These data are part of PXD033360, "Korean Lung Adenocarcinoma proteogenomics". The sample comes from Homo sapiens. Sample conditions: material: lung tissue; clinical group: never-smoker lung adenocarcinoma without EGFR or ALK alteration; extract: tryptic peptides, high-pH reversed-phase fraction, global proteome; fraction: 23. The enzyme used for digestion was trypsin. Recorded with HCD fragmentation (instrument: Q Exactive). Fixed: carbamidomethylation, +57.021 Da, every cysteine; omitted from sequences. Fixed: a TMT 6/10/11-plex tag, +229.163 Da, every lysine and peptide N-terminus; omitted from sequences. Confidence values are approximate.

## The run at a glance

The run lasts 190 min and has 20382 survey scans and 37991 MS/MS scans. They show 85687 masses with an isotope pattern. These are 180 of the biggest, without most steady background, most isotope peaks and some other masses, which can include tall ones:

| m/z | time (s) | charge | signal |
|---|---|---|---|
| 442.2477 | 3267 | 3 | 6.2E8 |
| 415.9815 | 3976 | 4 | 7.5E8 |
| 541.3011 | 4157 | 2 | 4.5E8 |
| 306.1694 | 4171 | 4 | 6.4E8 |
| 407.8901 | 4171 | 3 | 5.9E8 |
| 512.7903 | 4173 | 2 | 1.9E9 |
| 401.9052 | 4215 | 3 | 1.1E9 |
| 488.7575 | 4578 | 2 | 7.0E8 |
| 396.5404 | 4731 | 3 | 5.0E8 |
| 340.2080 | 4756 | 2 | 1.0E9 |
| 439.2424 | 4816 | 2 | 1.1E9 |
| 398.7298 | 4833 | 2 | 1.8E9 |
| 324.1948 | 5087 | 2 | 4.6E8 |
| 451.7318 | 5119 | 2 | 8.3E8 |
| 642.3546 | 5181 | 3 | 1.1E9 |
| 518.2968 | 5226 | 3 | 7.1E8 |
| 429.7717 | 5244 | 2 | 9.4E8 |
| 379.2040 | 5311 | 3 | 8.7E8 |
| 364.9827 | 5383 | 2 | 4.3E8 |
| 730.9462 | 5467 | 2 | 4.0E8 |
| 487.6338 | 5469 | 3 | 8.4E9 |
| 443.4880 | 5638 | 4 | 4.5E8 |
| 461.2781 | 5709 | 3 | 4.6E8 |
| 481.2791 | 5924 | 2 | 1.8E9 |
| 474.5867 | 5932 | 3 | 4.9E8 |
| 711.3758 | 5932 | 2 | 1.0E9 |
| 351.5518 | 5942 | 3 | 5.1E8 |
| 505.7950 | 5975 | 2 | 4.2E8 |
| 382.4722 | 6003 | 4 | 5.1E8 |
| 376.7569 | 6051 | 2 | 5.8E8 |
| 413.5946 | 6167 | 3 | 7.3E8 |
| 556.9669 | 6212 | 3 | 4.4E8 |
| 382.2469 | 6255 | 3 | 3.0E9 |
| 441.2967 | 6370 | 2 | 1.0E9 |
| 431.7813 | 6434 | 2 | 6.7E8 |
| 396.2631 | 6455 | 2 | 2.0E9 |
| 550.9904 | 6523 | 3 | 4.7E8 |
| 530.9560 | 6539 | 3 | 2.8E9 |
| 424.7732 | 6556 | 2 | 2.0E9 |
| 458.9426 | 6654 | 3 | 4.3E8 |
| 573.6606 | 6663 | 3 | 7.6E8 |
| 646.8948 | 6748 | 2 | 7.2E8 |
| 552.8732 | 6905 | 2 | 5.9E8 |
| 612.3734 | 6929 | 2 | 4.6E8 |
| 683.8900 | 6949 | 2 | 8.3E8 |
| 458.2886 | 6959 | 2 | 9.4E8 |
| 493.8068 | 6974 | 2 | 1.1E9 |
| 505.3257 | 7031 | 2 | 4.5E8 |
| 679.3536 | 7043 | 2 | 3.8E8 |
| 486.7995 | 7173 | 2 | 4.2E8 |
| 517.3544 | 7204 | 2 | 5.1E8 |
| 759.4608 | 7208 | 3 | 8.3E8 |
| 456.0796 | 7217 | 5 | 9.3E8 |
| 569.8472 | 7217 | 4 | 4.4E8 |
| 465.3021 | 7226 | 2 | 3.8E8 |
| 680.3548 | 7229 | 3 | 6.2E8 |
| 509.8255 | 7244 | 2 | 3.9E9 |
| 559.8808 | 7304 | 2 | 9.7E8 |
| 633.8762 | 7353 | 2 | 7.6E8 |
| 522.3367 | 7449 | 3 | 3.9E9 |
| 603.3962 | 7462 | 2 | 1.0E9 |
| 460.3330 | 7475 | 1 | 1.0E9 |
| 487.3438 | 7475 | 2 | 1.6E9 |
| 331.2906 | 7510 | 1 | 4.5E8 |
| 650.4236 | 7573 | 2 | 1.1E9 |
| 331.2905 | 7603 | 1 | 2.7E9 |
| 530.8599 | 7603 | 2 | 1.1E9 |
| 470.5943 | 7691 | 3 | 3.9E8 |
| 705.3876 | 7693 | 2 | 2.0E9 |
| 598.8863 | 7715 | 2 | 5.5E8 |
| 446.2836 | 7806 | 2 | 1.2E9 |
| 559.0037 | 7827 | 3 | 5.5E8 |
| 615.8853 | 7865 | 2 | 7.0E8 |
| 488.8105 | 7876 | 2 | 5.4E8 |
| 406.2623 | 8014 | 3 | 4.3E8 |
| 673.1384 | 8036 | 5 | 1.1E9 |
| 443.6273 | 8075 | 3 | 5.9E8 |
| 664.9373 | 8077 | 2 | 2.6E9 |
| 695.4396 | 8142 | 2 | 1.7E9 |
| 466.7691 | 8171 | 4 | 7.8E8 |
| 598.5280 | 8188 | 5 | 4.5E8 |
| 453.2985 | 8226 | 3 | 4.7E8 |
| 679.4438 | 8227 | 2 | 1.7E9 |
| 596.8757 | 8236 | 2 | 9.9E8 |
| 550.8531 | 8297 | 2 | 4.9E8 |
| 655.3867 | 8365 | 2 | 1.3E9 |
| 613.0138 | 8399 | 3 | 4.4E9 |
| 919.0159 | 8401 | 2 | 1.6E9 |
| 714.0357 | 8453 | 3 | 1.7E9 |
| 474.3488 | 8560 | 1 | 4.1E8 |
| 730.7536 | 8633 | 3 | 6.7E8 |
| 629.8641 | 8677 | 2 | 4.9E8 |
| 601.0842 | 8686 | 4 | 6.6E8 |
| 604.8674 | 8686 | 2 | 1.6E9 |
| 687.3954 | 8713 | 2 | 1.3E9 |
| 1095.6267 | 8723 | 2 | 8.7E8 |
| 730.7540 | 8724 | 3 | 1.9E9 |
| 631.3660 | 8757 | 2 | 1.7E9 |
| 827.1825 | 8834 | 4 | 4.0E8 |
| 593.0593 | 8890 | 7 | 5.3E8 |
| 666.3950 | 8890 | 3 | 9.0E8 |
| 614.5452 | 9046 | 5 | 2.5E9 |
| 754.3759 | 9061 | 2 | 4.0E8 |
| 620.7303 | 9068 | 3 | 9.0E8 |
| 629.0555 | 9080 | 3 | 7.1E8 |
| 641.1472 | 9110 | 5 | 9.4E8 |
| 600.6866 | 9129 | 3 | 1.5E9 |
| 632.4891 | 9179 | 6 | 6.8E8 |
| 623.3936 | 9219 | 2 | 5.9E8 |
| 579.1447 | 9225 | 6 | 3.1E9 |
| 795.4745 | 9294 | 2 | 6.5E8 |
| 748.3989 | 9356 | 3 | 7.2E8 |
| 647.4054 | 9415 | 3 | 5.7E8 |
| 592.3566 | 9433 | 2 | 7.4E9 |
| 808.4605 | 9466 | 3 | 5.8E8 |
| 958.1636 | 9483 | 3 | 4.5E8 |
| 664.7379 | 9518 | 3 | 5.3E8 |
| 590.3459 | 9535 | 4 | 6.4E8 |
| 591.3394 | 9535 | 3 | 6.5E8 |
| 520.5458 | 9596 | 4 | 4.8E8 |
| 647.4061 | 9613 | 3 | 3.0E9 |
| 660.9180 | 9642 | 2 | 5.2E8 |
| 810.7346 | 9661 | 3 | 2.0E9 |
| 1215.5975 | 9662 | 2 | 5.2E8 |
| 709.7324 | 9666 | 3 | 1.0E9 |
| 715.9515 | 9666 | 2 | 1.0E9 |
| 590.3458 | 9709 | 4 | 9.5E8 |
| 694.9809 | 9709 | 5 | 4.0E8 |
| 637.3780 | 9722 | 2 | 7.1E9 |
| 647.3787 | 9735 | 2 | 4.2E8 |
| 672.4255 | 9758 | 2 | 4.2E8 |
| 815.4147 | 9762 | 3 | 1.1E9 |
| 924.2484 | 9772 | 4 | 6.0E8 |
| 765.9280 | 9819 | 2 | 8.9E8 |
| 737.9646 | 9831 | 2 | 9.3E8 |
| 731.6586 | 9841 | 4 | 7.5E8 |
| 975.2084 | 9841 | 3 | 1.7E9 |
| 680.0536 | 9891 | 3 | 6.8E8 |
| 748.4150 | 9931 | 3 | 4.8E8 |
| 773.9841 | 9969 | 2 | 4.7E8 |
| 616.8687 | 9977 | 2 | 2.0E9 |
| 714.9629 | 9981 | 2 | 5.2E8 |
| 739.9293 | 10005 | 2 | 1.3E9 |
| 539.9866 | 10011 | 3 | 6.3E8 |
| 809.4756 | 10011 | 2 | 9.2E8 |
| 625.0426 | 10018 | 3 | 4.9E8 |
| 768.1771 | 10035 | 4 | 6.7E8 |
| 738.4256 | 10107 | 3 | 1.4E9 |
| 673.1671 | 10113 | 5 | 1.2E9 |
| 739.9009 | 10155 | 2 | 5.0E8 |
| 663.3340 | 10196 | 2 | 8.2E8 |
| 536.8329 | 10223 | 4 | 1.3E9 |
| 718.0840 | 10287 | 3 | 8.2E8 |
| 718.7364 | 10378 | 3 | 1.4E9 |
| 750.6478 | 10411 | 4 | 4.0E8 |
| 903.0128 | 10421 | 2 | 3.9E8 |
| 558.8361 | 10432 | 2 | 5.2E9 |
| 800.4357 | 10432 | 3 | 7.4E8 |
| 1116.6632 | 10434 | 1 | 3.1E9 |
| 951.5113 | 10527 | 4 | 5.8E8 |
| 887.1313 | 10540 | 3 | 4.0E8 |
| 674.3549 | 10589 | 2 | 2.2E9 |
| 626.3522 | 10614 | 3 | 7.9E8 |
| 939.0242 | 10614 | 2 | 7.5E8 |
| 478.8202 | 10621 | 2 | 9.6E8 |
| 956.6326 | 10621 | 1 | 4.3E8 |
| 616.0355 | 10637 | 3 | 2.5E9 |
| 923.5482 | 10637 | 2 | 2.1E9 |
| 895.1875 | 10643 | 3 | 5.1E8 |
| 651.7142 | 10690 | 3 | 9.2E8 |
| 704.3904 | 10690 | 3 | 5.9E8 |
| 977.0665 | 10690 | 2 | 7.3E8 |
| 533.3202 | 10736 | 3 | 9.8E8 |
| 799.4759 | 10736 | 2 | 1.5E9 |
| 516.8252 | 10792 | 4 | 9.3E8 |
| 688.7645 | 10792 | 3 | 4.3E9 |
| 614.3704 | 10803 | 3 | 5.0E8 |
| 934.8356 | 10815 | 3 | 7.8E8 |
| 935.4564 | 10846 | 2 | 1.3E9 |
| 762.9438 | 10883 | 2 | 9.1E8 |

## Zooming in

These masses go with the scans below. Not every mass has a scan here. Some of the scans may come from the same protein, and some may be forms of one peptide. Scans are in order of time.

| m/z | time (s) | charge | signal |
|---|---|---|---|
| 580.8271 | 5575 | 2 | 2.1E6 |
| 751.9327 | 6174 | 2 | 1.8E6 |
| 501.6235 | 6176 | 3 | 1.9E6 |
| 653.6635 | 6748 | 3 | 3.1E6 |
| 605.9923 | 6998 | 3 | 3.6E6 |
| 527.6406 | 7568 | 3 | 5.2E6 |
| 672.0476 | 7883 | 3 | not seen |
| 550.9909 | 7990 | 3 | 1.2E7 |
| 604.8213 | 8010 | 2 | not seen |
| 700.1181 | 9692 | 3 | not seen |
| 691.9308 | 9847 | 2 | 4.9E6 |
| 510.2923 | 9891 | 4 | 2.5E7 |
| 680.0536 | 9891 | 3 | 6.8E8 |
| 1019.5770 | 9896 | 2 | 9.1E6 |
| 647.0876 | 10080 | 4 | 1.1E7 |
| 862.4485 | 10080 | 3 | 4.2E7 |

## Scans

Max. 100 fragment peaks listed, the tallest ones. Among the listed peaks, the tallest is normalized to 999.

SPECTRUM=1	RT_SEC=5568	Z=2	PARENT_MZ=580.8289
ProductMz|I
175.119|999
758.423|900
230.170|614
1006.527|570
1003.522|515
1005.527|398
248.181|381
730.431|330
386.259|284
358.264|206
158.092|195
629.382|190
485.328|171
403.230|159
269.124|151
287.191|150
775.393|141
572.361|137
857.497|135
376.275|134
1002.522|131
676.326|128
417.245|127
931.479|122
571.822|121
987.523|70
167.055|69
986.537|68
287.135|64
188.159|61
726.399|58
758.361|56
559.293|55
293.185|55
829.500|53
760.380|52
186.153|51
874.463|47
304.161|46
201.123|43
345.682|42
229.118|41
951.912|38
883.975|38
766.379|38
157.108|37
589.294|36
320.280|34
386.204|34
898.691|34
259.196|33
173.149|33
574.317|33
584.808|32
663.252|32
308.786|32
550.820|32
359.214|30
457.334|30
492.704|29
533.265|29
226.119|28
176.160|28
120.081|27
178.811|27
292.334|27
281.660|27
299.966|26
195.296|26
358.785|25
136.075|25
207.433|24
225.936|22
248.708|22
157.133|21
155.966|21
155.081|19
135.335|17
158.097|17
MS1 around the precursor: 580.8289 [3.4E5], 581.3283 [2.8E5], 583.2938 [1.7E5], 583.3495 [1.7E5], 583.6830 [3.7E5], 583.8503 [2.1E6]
Annotation: [(157.108, "y1-H2O"), (158.092, "y1-NH3"), (175.119, "y1"), (201.123, "internal EV-CO"), (229.118, "internal EV"), (230.170, "cleaved tag"), (259.196, "a1"), (287.135, "y2-NH3"), (287.191, "b1"), (304.161, "y2"), (358.264, "a2"), (386.204, "y3-NH3"), (386.259, "b2"), (403.230, "y3"), (457.334, "a3"), (485.328, "b3"), (571.822, "parent-H2O^2"), (572.361, "b4"), (589.294, "y5"), (629.382, "b5"), (676.326, "y6"), (730.431, "a6"), (758.361, "y7-NH3"), (758.423, "b6"), (775.393, "y7"), (829.500, "a7"), (857.497, "b7"), (874.463, "y8"), (986.537, "b8")]
Candidate: GVVSGEVER, probability 0.99

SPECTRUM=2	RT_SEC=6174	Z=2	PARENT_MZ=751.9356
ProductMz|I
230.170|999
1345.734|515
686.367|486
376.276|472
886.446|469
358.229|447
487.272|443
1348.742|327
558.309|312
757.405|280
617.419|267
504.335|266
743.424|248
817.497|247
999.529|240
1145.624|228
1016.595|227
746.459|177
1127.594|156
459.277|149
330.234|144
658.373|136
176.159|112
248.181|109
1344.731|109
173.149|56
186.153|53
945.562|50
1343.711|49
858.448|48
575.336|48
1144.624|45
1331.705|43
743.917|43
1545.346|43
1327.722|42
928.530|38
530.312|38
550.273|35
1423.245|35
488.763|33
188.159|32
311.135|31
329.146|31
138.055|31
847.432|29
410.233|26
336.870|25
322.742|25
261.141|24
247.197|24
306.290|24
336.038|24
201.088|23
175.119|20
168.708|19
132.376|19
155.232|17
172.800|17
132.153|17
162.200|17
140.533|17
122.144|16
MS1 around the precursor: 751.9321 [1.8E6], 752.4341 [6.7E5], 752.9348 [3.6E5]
Annotation: [(201.088, "internal EA"), (230.170, "cleaved tag"), (311.135, "internal EAQ-H2O"), (329.146, "internal EAQ"), (330.234, "a1"), (358.229, "b1"), (376.276, "y1"), (459.277, "a2"), (487.272, "b2"), (504.335, "y2"), (530.312, "a3"), (558.309, "b3"), (617.419, "y3"), (658.373, "a4"), (686.367, "b4"), (743.424, "parent-NH3^2"), (746.459, "y4"), (757.405, "b5"), (817.497, "y5"), (858.448, "a6"), (886.446, "b6"), (928.530, "y6-NH3"), (945.562, "y6"), (999.529, "b7"), (1016.595, "y7"), (1127.594, "b8")]
Candidate: QEAQAELQK, probability 0.99

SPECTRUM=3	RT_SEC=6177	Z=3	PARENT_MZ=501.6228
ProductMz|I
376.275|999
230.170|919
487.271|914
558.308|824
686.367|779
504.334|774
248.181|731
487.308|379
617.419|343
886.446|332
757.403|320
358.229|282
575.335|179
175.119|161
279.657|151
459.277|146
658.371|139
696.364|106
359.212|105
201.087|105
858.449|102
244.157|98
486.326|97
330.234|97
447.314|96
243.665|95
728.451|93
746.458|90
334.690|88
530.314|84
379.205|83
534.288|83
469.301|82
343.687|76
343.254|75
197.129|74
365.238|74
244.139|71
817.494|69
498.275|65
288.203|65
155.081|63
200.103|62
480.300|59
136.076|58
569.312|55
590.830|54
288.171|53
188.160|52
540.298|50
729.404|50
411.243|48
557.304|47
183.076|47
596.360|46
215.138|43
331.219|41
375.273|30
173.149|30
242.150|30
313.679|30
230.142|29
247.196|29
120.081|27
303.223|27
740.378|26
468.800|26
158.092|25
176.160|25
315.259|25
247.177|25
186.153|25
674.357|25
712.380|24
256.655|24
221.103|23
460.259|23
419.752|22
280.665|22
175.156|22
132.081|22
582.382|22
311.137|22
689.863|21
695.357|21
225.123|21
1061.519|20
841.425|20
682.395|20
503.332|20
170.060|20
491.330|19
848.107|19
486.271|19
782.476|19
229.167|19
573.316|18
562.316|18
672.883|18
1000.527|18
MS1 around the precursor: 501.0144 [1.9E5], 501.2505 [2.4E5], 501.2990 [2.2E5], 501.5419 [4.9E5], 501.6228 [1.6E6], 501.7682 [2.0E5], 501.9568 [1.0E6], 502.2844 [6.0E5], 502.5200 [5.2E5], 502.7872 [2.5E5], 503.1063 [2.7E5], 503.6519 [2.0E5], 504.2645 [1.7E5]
Same neutral mass as scan 2, in a different charge state and at about the same time. Shared peaks include scan 2's b4, b5, b6, y1, y2, y3, y4 and y5.
Annotation: [(183.076, "internal EA-H2O"), (200.103, "internal AQ"), (201.087, "internal EA"), (230.170, "cleaved tag"), (242.150, "internal LQ"), (244.157, "y2-NH3^2"), (330.234, "a1"), (358.229, "b1"), (376.275, "y1"), (459.277, "a2"), (486.326, "y2-H2O"), (487.271, "b2"), (487.308, "y2-NH3"), (504.334, "y2"), (530.314, "a3"), (540.298, "b3-H2O"), (558.308, "b3"), (573.316, "y8^2"), (617.419, "y3"), (658.371, "a4"), (686.367, "b4"), (728.451, "y4-H2O"), (729.404, "a5"), (740.378, "b5-NH3"), (746.458, "y4"), (757.403, "b5"), (817.494, "y5"), (858.449, "a6"), (886.446, "b6")]
Candidate: QEAQAELQK, probability 0.99

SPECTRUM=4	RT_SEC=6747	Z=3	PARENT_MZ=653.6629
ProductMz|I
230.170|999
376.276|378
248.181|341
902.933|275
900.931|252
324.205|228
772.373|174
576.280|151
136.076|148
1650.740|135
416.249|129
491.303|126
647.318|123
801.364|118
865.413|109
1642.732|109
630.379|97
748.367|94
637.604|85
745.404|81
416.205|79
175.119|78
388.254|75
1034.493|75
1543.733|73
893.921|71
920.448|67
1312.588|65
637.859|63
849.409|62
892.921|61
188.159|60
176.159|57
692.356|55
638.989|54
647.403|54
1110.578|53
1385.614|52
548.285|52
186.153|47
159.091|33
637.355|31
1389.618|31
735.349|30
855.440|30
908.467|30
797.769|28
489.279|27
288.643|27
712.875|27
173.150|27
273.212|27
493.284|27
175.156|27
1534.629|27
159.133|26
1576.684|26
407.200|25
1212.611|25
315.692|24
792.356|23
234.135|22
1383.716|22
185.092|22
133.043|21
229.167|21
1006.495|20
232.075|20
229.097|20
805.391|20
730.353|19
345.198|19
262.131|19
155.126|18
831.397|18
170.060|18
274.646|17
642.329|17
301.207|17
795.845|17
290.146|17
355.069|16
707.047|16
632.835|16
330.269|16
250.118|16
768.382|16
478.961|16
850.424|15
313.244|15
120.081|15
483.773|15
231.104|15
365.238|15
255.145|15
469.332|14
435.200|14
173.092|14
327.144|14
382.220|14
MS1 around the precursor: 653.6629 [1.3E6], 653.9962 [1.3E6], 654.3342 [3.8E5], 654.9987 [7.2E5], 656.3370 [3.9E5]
Annotation: [(133.043, "imm(C(cam))"), (136.076, "imm(Y)"), (159.091, "imm(W)"), (230.170, "cleaved tag"), (315.692, "y3-NH3^2"), (324.205, "y3^2"), (376.276, "y1"), (388.254, "a1"), (416.249, "b1"), (435.200, "internal YDR"), (491.303, "y2"), (548.285, "a2"), (576.280, "b2"), (630.379, "y3-NH3"), (647.318, "b3"), (647.403, "y3"), (692.356, "y10^2"), (730.353, "b4-H2O"), (745.404, "y4-NH3"), (748.367, "b4"), (772.373, "y11^2"), (792.356, "b11^2"), (831.397, "b5-H2O"), (849.409, "b5"), (908.467, "y5-NH3"), (920.448, "b6"), (1006.495, "a7"), (1034.493, "b7"), (1110.578, "y7"), (1312.588, "b9"), (1383.716, "y10"), (1543.733, "y11")]
Candidate: WCATTANYDRDK, probability 0.99

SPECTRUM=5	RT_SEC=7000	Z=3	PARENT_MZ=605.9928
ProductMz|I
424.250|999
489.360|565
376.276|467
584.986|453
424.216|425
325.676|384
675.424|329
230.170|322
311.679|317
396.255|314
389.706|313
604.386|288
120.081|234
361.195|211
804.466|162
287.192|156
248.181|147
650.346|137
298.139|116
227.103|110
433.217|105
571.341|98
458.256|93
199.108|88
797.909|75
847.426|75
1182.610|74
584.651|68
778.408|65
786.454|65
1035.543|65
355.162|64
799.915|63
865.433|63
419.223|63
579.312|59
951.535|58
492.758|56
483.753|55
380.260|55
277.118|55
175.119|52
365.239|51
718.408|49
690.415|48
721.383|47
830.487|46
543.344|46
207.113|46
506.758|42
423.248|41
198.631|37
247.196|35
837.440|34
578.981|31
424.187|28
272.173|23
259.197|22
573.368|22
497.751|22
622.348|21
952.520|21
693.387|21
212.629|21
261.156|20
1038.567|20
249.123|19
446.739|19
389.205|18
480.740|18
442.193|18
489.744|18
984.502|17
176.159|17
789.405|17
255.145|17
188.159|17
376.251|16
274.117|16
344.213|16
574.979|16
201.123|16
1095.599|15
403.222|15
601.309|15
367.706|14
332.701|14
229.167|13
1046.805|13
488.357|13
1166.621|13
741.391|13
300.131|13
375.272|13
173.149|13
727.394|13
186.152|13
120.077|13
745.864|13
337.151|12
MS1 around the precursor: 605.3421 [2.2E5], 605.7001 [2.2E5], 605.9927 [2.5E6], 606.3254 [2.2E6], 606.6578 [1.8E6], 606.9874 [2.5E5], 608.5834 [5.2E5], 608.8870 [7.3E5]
Annotation: [(120.081, "imm(F)"), (199.108, "internal PE-CO"), (212.629, "b2^2"), (227.103, "internal PE"), (230.170, "cleaved tag"), (249.123, "internal FE-CO"), (259.197, "a1"), (261.156, "b3^2"), (277.118, "internal FE"), (287.192, "b1"), (298.139, "internal PEA"), (325.676, "b4^2"), (355.162, "internal PEAG"), (361.195, "b5^2"), (376.276, "y1"), (389.706, "b6^2"), (396.255, "a2"), (424.216, "b7-H2O^2"), (424.250, "b2"), (433.217, "b7^2"), (442.193, "internal PEAGS"), (489.360, "y2"), (497.751, "b8-H2O^2"), (506.758, "b8^2"), (604.386, "y3"), (622.348, "a4"), (650.346, "b4"), (675.424, "y4"), (693.387, "a5"), (721.383, "b5"), (778.408, "b6"), (786.454, "y5-H2O"), (804.466, "y5"), (837.440, "a7"), (847.426, "b7-H2O"), (865.433, "b7"), (951.535, "y6"), (1038.567, "y7"), (1166.621, "y9")]
Candidate: GHPEAGSFEADLK, probability 0.99

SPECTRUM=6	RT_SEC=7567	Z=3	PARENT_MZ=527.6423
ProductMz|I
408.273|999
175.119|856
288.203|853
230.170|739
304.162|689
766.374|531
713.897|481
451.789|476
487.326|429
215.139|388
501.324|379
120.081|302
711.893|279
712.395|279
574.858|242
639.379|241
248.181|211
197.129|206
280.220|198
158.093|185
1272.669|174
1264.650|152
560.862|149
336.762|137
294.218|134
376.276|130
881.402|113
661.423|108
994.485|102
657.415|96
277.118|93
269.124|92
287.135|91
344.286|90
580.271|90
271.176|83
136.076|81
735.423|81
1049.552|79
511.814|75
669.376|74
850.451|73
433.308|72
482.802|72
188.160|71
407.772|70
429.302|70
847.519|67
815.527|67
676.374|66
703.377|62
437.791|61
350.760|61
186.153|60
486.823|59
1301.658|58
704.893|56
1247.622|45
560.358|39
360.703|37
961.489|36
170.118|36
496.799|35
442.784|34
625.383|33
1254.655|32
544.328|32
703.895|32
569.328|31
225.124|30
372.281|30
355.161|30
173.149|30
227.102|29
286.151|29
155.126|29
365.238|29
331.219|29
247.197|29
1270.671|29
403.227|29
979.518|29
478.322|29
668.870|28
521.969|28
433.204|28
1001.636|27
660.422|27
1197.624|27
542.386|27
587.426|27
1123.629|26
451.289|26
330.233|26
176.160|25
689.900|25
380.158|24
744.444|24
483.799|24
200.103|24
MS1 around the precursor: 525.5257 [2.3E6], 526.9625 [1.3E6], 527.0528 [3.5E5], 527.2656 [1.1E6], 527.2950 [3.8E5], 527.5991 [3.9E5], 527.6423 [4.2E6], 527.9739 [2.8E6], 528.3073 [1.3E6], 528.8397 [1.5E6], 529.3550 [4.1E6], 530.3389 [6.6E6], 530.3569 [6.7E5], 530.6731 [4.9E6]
Annotation: [(120.081, "imm(F)"), (158.093, "y1-NH3"), (175.119, "y1"), (230.170, "cleaved tag"), (277.118, "internal FE"), (286.151, "y2-H2O"), (287.135, "y2-NH3"), (294.218, "b1^2"), (304.162, "y2"), (350.760, "b2^2"), (408.273, "b3^2"), (433.204, "y3"), (442.784, "b4-H2O^2"), (451.789, "b4^2"), (501.324, "b5^2"), (521.969, "parent-NH3^3"), (574.858, "b6^2"), (580.271, "y4"), (587.426, "b1"), (639.379, "b7^2"), (703.895, "b8^2"), (766.374, "y6"), (881.402, "y7"), (994.485, "y8"), (1001.636, "b5")]
Candidate: KLDSVFEER, probability 0.99

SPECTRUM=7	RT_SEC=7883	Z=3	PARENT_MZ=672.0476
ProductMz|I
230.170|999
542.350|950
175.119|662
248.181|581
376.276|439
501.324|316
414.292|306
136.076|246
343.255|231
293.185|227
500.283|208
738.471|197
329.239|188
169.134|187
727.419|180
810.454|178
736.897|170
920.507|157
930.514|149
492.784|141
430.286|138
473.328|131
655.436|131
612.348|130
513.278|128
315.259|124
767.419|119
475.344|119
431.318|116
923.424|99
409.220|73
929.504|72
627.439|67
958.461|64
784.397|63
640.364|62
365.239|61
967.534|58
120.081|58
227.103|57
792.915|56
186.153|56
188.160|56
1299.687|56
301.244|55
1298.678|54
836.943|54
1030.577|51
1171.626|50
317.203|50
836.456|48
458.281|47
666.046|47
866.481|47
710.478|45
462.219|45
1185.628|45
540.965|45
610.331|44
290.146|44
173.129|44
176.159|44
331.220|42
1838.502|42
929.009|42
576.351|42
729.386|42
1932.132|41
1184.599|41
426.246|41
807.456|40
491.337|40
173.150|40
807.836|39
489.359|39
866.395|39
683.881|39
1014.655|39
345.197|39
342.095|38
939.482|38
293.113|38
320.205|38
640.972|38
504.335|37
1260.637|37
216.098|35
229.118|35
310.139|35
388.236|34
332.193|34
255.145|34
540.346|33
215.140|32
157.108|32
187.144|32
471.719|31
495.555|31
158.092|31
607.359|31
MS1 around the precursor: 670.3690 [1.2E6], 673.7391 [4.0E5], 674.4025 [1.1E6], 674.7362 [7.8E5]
Annotation: [(136.076, "imm(Y)"), (157.108, "y1-H2O"), (158.092, "y1-NH3"), (175.119, "y1"), (230.170, "cleaved tag"), (290.146, "y2"), (315.259, "a1"), (343.255, "b1"), (414.292, "b2"), (492.784, "y8^2"), (500.283, "y4"), (542.350, "b3"), (666.046, "parent-H2O^3"), (710.478, "a5"), (736.897, "y12^2"), (738.471, "b5"), (767.419, "y6-NH3"), (866.481, "y7-NH3"), (920.507, "b14^2"), (967.534, "y8-NH3"), (1030.577, "b7")]
Candidate: LAQPVYETVQRPLDR, probability 0.99

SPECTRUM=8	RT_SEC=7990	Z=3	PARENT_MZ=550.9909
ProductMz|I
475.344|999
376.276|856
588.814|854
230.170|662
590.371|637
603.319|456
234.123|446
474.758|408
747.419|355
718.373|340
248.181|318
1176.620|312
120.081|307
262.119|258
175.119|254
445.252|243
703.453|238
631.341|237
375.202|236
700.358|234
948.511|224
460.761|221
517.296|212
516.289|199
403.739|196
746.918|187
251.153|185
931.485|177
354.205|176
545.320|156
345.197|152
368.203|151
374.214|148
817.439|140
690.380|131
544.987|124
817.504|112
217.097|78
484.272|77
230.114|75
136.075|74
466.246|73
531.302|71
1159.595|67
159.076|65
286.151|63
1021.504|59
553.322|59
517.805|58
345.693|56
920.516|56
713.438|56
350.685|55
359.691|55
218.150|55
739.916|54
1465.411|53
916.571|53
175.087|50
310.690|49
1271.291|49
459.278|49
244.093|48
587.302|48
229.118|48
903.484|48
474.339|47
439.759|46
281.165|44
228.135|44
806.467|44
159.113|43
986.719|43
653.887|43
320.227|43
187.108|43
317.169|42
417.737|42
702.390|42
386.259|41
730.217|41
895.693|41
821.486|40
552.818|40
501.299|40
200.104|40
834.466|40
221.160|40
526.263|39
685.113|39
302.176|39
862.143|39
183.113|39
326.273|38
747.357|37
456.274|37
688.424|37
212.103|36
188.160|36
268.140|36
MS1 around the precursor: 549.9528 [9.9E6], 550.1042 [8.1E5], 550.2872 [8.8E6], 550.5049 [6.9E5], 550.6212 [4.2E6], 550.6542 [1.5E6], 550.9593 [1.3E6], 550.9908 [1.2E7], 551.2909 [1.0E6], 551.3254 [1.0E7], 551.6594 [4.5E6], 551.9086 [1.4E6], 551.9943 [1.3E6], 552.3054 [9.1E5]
Annotation: [(120.081, "imm(F)"), (159.113, "internal SV-CO"), (187.108, "internal SV"), (228.135, "internal NL"), (229.118, "internal LD"), (230.170, "cleaved tag"), (251.153, "b2^2"), (345.197, "b1"), (359.691, "b4-NH3^2"), (368.203, "b4^2"), (376.276, "y1"), (417.737, "b5^2"), (466.246, "b6-NH3^2"), (474.758, "b6^2"), (475.344, "y2"), (484.272, "b2-NH3"), (501.299, "b2"), (531.302, "b7^2"), (544.987, "parent-H2O^3"), (545.320, "parent-NH3^3"), (588.814, "b8^2"), (590.371, "y3"), (631.341, "b3-NH3"), (653.887, "y9^2"), (703.453, "y4"), (718.373, "b4-NH3"), (806.467, "a5"), (817.439, "b5-NH3"), (817.504, "y5"), (834.466, "b5"), (916.571, "y6"), (920.516, "a6"), (931.485, "b6-NH3"), (948.511, "b6"), (1159.595, "b8-NH3"), (1176.620, "b8")]
Candidate: DRFSVNLDVK, probability 0.99

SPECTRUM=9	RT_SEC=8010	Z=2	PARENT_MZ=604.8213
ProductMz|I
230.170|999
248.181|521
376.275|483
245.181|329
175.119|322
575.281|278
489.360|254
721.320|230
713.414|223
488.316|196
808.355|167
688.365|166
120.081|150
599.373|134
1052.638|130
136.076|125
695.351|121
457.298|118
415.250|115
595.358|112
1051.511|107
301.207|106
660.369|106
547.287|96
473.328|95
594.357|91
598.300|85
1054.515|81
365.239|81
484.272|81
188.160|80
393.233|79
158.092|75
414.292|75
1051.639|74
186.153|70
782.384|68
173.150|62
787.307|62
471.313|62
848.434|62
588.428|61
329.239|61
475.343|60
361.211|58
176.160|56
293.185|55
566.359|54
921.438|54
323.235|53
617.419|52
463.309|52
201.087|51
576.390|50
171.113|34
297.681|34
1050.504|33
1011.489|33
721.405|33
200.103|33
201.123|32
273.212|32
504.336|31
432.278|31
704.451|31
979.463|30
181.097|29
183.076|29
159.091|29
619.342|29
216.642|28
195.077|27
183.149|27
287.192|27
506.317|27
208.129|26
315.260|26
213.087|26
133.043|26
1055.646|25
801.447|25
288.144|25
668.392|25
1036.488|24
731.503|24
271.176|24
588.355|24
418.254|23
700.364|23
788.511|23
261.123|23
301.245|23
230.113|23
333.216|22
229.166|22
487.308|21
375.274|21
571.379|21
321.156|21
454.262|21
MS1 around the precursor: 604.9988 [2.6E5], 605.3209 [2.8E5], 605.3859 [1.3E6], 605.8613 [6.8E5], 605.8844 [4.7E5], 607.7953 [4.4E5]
Annotation: [(158.092, "y1-NH3"), (175.119, "y1"), (230.170, "cleaved tag"), (271.176, "y2-NH3"), (333.216, "a1"), (361.211, "b1"), (488.316, "y4"), (700.364, "y6-NH3"), (721.320, "b4"), (808.355, "b5"), (848.434, "y7"), (921.438, "b6")]
Candidate: MMNDSILR, probability 0.90

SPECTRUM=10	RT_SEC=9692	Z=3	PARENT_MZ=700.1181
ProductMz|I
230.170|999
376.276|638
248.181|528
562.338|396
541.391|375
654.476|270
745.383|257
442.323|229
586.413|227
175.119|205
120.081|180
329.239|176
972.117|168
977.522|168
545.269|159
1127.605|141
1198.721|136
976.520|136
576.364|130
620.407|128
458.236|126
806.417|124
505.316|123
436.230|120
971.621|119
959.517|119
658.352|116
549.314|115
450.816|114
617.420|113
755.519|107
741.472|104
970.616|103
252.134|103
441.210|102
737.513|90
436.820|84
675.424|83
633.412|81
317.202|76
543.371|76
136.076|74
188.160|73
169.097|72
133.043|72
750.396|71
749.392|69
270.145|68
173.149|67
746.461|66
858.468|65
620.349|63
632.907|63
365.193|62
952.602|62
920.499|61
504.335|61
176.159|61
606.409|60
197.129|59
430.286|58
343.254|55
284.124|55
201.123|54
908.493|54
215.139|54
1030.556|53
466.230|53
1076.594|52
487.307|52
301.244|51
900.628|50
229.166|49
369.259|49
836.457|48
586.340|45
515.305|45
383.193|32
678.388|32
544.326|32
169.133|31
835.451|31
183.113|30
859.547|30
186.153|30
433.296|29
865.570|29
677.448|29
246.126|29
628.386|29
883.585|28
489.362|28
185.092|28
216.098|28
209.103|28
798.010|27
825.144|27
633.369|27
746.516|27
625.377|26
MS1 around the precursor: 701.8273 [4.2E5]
Annotation: [(230.170, "cleaved tag"), (317.202, "b1"), (376.276, "y1"), (430.286, "b2"), (450.816, "b4^2"), (487.307, "y2-NH3"), (504.335, "y2"), (543.371, "b3"), (617.420, "y3"), (620.407, "b7^2"), (741.472, "b9^2"), (746.461, "y4"), (798.010, "b10^2"), (859.547, "y5"), (900.628, "b4"), (1198.721, "y8")]
Candidate: SLLKPLELELQK, probability 0.99

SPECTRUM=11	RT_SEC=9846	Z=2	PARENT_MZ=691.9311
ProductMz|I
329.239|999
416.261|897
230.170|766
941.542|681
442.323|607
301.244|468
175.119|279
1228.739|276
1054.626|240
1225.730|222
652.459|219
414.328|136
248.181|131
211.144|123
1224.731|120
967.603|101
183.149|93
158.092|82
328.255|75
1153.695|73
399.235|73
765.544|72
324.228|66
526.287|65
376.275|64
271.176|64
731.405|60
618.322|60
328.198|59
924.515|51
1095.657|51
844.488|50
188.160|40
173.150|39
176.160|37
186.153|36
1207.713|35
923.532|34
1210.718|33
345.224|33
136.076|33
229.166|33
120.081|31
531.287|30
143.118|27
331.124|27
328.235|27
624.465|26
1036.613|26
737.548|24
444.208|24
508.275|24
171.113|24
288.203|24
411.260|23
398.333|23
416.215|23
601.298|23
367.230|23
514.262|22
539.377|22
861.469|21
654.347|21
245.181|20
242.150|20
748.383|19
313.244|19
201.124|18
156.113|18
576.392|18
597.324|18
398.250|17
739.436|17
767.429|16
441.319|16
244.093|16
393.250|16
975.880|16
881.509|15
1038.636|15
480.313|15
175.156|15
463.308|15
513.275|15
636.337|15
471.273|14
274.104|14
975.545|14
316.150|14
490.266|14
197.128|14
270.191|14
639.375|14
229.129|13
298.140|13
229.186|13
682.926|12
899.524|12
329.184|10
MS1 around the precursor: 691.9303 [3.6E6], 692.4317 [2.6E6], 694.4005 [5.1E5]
Annotation: [(143.118, "internal GL-CO"), (158.092, "y1-NH3"), (171.113, "internal GL"), (175.119, "y1"), (183.149, "internal IP-CO"), (201.124, "internal IS"), (211.144, "internal IP"), (230.170, "cleaved tag"), (242.150, "internal AGL"), (244.093, "internal DAG"), (270.191, "y2-H2O"), (271.176, "y2-NH3"), (274.104, "internal SDA"), (288.203, "y2"), (298.140, "internal ISD-H2O"), (301.244, "a1"), (316.150, "internal ISD"), (324.228, "internal IPL"), (328.198, "y3-NH3"), (329.239, "b1"), (331.124, "internal SDAG"), (345.224, "y3"), (398.250, "y4-H2O"), (399.235, "y4-NH3"), (411.260, "internal PLIS"), (414.328, "a2"), (416.261, "y4"), (442.323, "b2"), (471.273, "y9^2"), (513.275, "y5-H2O"), (514.262, "y5-NH3"), (526.287, "internal PLISD"), (531.287, "y5"), (539.377, "b3"), (597.324, "internal PLISDA"), (601.298, "y6-NH3"), (618.322, "y6"), (624.465, "a4"), (652.459, "b4"), (682.926, "parent-H2O^2"), (731.405, "y7"), (737.548, "a5"), (765.544, "b5"), (844.488, "y8"), (923.532, "y9-H2O"), (924.515, "y9-NH3"), (941.542, "y9"), (967.603, "b7"), (1036.613, "y10-H2O"), (1038.636, "b8"), (1054.626, "y10"), (1095.657, "b9")]
Candidate: VIPLISDAGLR, probability 0.99

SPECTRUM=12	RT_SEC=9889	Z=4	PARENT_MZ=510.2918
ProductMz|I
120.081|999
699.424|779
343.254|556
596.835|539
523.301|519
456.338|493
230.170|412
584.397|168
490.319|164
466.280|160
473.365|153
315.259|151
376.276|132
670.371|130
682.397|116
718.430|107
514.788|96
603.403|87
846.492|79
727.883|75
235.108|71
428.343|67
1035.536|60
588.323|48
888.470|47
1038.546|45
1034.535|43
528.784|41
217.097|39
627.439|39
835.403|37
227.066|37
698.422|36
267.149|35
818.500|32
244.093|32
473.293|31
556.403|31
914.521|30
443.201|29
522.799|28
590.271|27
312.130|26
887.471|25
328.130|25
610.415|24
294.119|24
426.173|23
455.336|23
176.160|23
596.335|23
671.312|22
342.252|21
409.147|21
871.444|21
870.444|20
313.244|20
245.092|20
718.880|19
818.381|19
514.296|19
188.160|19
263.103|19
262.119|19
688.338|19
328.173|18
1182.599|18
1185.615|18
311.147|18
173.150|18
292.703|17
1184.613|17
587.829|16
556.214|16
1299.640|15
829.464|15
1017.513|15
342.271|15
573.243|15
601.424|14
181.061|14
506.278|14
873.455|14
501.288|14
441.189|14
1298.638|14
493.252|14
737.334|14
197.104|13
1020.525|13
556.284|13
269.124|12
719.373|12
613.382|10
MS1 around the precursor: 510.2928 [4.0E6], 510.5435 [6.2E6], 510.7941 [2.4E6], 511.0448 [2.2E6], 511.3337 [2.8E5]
Annotation: [(120.081, "imm(F)"), (230.170, "cleaved tag"), (235.108, "internal DF-CO"), (244.093, "internal QD"), (262.119, "internal FN"), (263.103, "internal DF"), (315.259, "a1"), (328.173, "internal NGR"), (343.254, "b1"), (376.276, "y1"), (428.343, "a2"), (443.201, "internal NGRD"), (456.338, "b2"), (466.280, "y6^2"), (473.293, "y2-NH3"), (490.319, "y2"), (514.296, "y7-H2O^2"), (514.788, "y7-NH3^2"), (523.301, "y7^2"), (556.403, "a3"), (584.397, "b3"), (587.829, "y8-H2O^2"), (588.323, "y8-NH3^2"), (596.835, "y8^2"), (603.403, "y3"), (670.371, "y9^2"), (682.397, "b4-NH3"), (699.424, "b4"), (718.430, "y4"), (718.880, "y10-H2O^2"), (719.373, "y10-NH3^2"), (727.883, "y10^2"), (818.500, "a5"), (829.464, "b5-NH3"), (846.492, "b5"), (914.521, "y6-NH3")]
Candidate: LLQDFFNGRDLNK, probability 0.99

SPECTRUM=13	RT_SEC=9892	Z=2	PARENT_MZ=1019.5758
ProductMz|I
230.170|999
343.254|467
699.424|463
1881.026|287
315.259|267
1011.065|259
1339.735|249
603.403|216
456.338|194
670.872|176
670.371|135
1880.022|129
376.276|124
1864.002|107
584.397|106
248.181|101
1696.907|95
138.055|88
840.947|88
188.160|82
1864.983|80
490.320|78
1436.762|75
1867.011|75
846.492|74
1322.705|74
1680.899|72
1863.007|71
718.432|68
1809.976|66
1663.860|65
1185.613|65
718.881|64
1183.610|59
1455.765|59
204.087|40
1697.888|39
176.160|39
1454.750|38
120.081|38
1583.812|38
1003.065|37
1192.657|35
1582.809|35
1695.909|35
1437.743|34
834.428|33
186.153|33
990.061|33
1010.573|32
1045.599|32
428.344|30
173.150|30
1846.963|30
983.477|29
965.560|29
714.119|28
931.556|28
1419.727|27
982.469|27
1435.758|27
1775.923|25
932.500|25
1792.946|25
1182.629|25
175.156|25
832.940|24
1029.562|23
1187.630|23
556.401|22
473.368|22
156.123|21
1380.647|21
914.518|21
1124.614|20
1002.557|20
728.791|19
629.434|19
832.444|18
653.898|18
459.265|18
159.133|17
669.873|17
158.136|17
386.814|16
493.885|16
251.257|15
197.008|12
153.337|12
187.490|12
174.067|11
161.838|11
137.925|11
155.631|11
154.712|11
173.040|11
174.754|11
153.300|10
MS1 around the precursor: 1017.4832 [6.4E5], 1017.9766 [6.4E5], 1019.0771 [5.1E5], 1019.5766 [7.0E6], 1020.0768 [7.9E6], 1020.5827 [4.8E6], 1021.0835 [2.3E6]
Same neutral mass as scan 12, in a different charge state and at about the same time. Recurring here: that scan's b3, b4, b5, y1, y2, y3, y4 and y9^2.
Annotation: [(120.081, "imm(F)"), (230.170, "cleaved tag"), (315.259, "a1"), (343.254, "b1"), (376.276, "y1"), (428.344, "a2"), (456.338, "b2"), (490.320, "y2"), (556.401, "a3"), (584.397, "b3"), (603.403, "y3"), (670.371, "y9^2"), (670.872, "y9^2 M+1"), (699.424, "b4"), (718.432, "y4"), (718.881, "y10-H2O^2"), (846.492, "b5"), (914.518, "y6-NH3"), (931.556, "y6"), (1010.573, "parent-H2O^2"), (1011.065, "parent-NH3^2"), (1045.599, "y7"), (1192.657, "y8"), (1322.705, "y9-NH3"), (1339.735, "y9"), (1435.758, "b10"), (1436.762, "y10-H2O"), (1437.743, "y10-NH3"), (1454.750, "y10"), (1455.765, "y10 M+1"), (1582.809, "y11"), (1583.812, "y11 M+1"), (1695.909, "y12")]
Candidate: LLQDFFNGRDLNK, probability 0.99

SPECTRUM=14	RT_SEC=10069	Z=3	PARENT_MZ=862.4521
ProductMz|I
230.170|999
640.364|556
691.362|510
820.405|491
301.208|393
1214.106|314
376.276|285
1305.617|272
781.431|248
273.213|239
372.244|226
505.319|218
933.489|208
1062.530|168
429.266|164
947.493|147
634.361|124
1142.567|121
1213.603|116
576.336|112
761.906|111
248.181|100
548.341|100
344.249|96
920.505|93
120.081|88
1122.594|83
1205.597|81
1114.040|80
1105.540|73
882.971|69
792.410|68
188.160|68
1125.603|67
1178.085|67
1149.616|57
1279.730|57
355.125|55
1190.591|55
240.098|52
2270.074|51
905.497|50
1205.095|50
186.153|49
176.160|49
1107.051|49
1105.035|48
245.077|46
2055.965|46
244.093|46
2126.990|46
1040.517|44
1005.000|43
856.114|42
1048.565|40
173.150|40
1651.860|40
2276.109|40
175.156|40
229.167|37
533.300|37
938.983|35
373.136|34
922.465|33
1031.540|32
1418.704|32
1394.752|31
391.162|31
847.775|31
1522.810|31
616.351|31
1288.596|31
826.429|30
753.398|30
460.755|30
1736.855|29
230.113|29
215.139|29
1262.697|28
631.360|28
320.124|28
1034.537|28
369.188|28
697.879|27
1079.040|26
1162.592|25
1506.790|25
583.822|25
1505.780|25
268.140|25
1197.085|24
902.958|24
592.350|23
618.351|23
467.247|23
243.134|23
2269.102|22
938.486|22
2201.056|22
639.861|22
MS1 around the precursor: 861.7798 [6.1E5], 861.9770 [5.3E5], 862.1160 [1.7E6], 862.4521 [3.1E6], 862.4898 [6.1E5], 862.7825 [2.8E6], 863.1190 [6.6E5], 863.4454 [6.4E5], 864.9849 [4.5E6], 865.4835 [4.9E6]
Annotation: [(120.081, "imm(F)"), (215.139, "internal LT"), (230.113, "internal TQ"), (230.170, "cleaved tag"), (243.134, "internal EI"), (244.093, "internal QD"), (245.077, "internal DE"), (273.213, "a1"), (301.208, "b1"), (320.124, "internal GFD"), (344.249, "a2"), (355.125, "internal EQD-H2O"), (372.244, "b2"), (373.136, "internal EQD"), (376.276, "y1"), (391.162, "internal AGFD"), (429.266, "b3"), (460.755, "y5-NH3^2"), (505.319, "y2"), (533.300, "y6^2"), (548.341, "a4"), (576.336, "b4"), (583.822, "y7^2"), (616.351, "y3-H2O"), (631.360, "y8-H2O^2"), (634.361, "y3"), (640.364, "y8^2"), (691.362, "b5"), (697.879, "y9^2"), (753.398, "y10-NH3^2"), (761.906, "y10^2"), (781.431, "y4"), (792.410, "a6"), (820.405, "b6"), (826.429, "y11^2"), (856.114, "parent-H2O^3"), (882.971, "y12^2"), (905.497, "a7"), (920.505, "y5-NH3"), (933.489, "b7"), (938.486, "y13-H2O^2"), (938.983, "y13-NH3^2"), (947.493, "y13^2"), (1005.000, "y14^2"), (1034.537, "a8"), (1040.517, "b16^2"), (1048.565, "y6-NH3"), (1062.530, "b8"), (1105.035, "b17^2"), (1105.540, "b17^2 M+1"), (1107.051, "y16^2"), (1142.567, "y17^2"), (1149.616, "y7-NH3"), (1162.592, "a9"), (1190.591, "b9"), (1262.697, "y8-NH3"), (1279.730, "y8"), (1288.596, "b10-NH3"), (1305.617, "b10"), (1394.752, "y9"), (1418.704, "b11"), (1505.780, "y10-NH3"), (1506.790, "y10-NH3 M+1"), (1522.810, "y10"), (1651.860, "y11")]
Candidate: AAGFDEIEQDLTQRFEEK picked at isotope +1, probability 0.99

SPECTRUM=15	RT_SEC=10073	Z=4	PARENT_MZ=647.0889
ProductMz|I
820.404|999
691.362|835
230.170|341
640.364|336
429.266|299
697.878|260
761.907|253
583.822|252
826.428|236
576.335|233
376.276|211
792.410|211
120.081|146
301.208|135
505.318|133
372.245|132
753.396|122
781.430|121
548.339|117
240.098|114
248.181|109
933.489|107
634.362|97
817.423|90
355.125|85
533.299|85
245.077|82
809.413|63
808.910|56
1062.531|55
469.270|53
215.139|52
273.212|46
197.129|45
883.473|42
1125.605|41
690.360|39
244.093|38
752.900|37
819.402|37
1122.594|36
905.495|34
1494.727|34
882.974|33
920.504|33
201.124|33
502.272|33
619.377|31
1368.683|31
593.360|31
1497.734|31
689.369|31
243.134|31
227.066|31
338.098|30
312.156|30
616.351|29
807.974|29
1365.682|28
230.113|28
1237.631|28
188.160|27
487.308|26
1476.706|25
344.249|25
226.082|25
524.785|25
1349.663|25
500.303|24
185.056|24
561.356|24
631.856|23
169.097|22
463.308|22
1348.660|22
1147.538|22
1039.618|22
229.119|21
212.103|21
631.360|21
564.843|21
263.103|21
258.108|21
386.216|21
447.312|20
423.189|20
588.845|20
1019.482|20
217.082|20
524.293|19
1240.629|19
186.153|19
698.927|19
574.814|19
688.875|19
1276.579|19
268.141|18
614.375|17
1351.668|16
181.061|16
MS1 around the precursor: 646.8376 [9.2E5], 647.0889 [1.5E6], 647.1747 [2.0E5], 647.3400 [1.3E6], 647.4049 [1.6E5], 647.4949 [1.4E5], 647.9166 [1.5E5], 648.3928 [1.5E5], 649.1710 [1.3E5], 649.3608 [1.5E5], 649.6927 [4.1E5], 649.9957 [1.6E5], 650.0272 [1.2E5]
Annotation: [(120.081, "imm(F)"), (197.129, "internal LT-H2O"), (201.124, "internal DL-CO"), (212.103, "internal TQ-H2O"), (215.139, "internal LT"), (217.082, "internal DE-CO"), (227.066, "internal DE-H2O"), (229.119, "internal DL"), (230.113, "internal TQ"), (230.170, "cleaved tag"), (240.098, "internal EQ-H2O"), (243.134, "internal EI"), (244.093, "internal QD"), (245.077, "internal DE"), (258.108, "internal EQ"), (263.103, "internal FD"), (273.212, "a1"), (301.208, "b1"), (344.249, "a2"), (372.245, "b2"), (376.276, "y1"), (386.216, "internal TQR"), (429.266, "b3"), (469.270, "y5^2"), (487.308, "y2-H2O"), (505.318, "y2"), (524.293, "y6-H2O^2"), (524.785, "y6-NH3^2"), (533.299, "y6^2"), (548.339, "a4"), (574.814, "y7-H2O^2"), (576.335, "b4"), (583.822, "y7^2"), (616.351, "y3-H2O"), (631.360, "y8-H2O^2"), (631.856, "y8-NH3^2"), (634.362, "y3"), (640.364, "y8^2"), (688.875, "y9-H2O^2"), (689.369, "y9-NH3^2"), (691.362, "b5"), (697.878, "y9^2"), (752.900, "y10-H2O^2"), (753.396, "y10-NH3^2"), (761.907, "y10^2"), (781.430, "y4"), (792.410, "a6"), (817.423, "y11-H2O^2"), (820.404, "b6"), (826.428, "y11^2"), (882.974, "y12^2"), (883.473, "y12^2 M+1"), (905.495, "a7"), (920.504, "y5-NH3"), (933.489, "b7"), (1062.531, "b8")]
Candidate: AAGFDEIEQDLTQRFEEK picked at isotope +1, probability 0.99

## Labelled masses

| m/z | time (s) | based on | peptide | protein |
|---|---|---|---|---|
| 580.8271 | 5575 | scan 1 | GVVSGEVER | CEBPZ |
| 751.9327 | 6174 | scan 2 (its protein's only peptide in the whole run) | QEAQAELQK | DIAPH2 (rests on one peptide) |
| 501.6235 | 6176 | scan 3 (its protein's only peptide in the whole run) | QEAQAELQK | DIAPH2 (rests on one peptide) |
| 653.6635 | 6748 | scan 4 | WCATTANYDRDK | MMP9 |
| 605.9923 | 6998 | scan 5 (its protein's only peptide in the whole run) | GHPEAGSFEADLK | MTHFR (rests on one peptide) |
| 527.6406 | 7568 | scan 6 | KLDSVFEER | MMP9 |
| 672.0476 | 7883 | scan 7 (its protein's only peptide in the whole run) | LAQPVYETVQRPLDR | DUS2 (rests on one peptide) |
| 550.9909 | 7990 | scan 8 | DRFSVNLDVK | CRYAB |
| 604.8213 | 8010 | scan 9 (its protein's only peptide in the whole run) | MMNDSILR | RIGI (rests on one peptide) |
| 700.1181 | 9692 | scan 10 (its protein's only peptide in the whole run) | SLLKPLELELQK | GXYLT1 (rests on one peptide) |
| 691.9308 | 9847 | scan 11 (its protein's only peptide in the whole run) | VIPLISDAGLR | LETMD1 (rests on one peptide) |
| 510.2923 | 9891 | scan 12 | LLQDFFNGRDLNK | HSPA1A |
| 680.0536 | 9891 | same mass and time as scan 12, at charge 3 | LLQDFFNGRDLNK | HSPA1A |
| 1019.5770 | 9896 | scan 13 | LLQDFFNGRDLNK | HSPA1A |
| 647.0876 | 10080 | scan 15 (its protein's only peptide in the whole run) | AAGFDEIEQDLTQRFEEK picked at isotope +1 | RIGI (rests on one peptide) |
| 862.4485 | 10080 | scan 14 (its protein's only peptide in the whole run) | AAGFDEIEQDLTQRFEEK picked at isotope +1 | RIGI (rests on one peptide) |

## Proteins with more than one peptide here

- Scans 4 and 6: 2 peptides of Matrix metalloproteinase-9 (MMP9, P14780). These scans cover residues 313-324 and 566-574 of its 707 residues.
- Scans 9, 14 and 15: 2 peptides of Antiviral innate immune response receptor RIG-I (RIGI, O95786). These scans cover residues 576-593 and 760-767 of its 925 residues.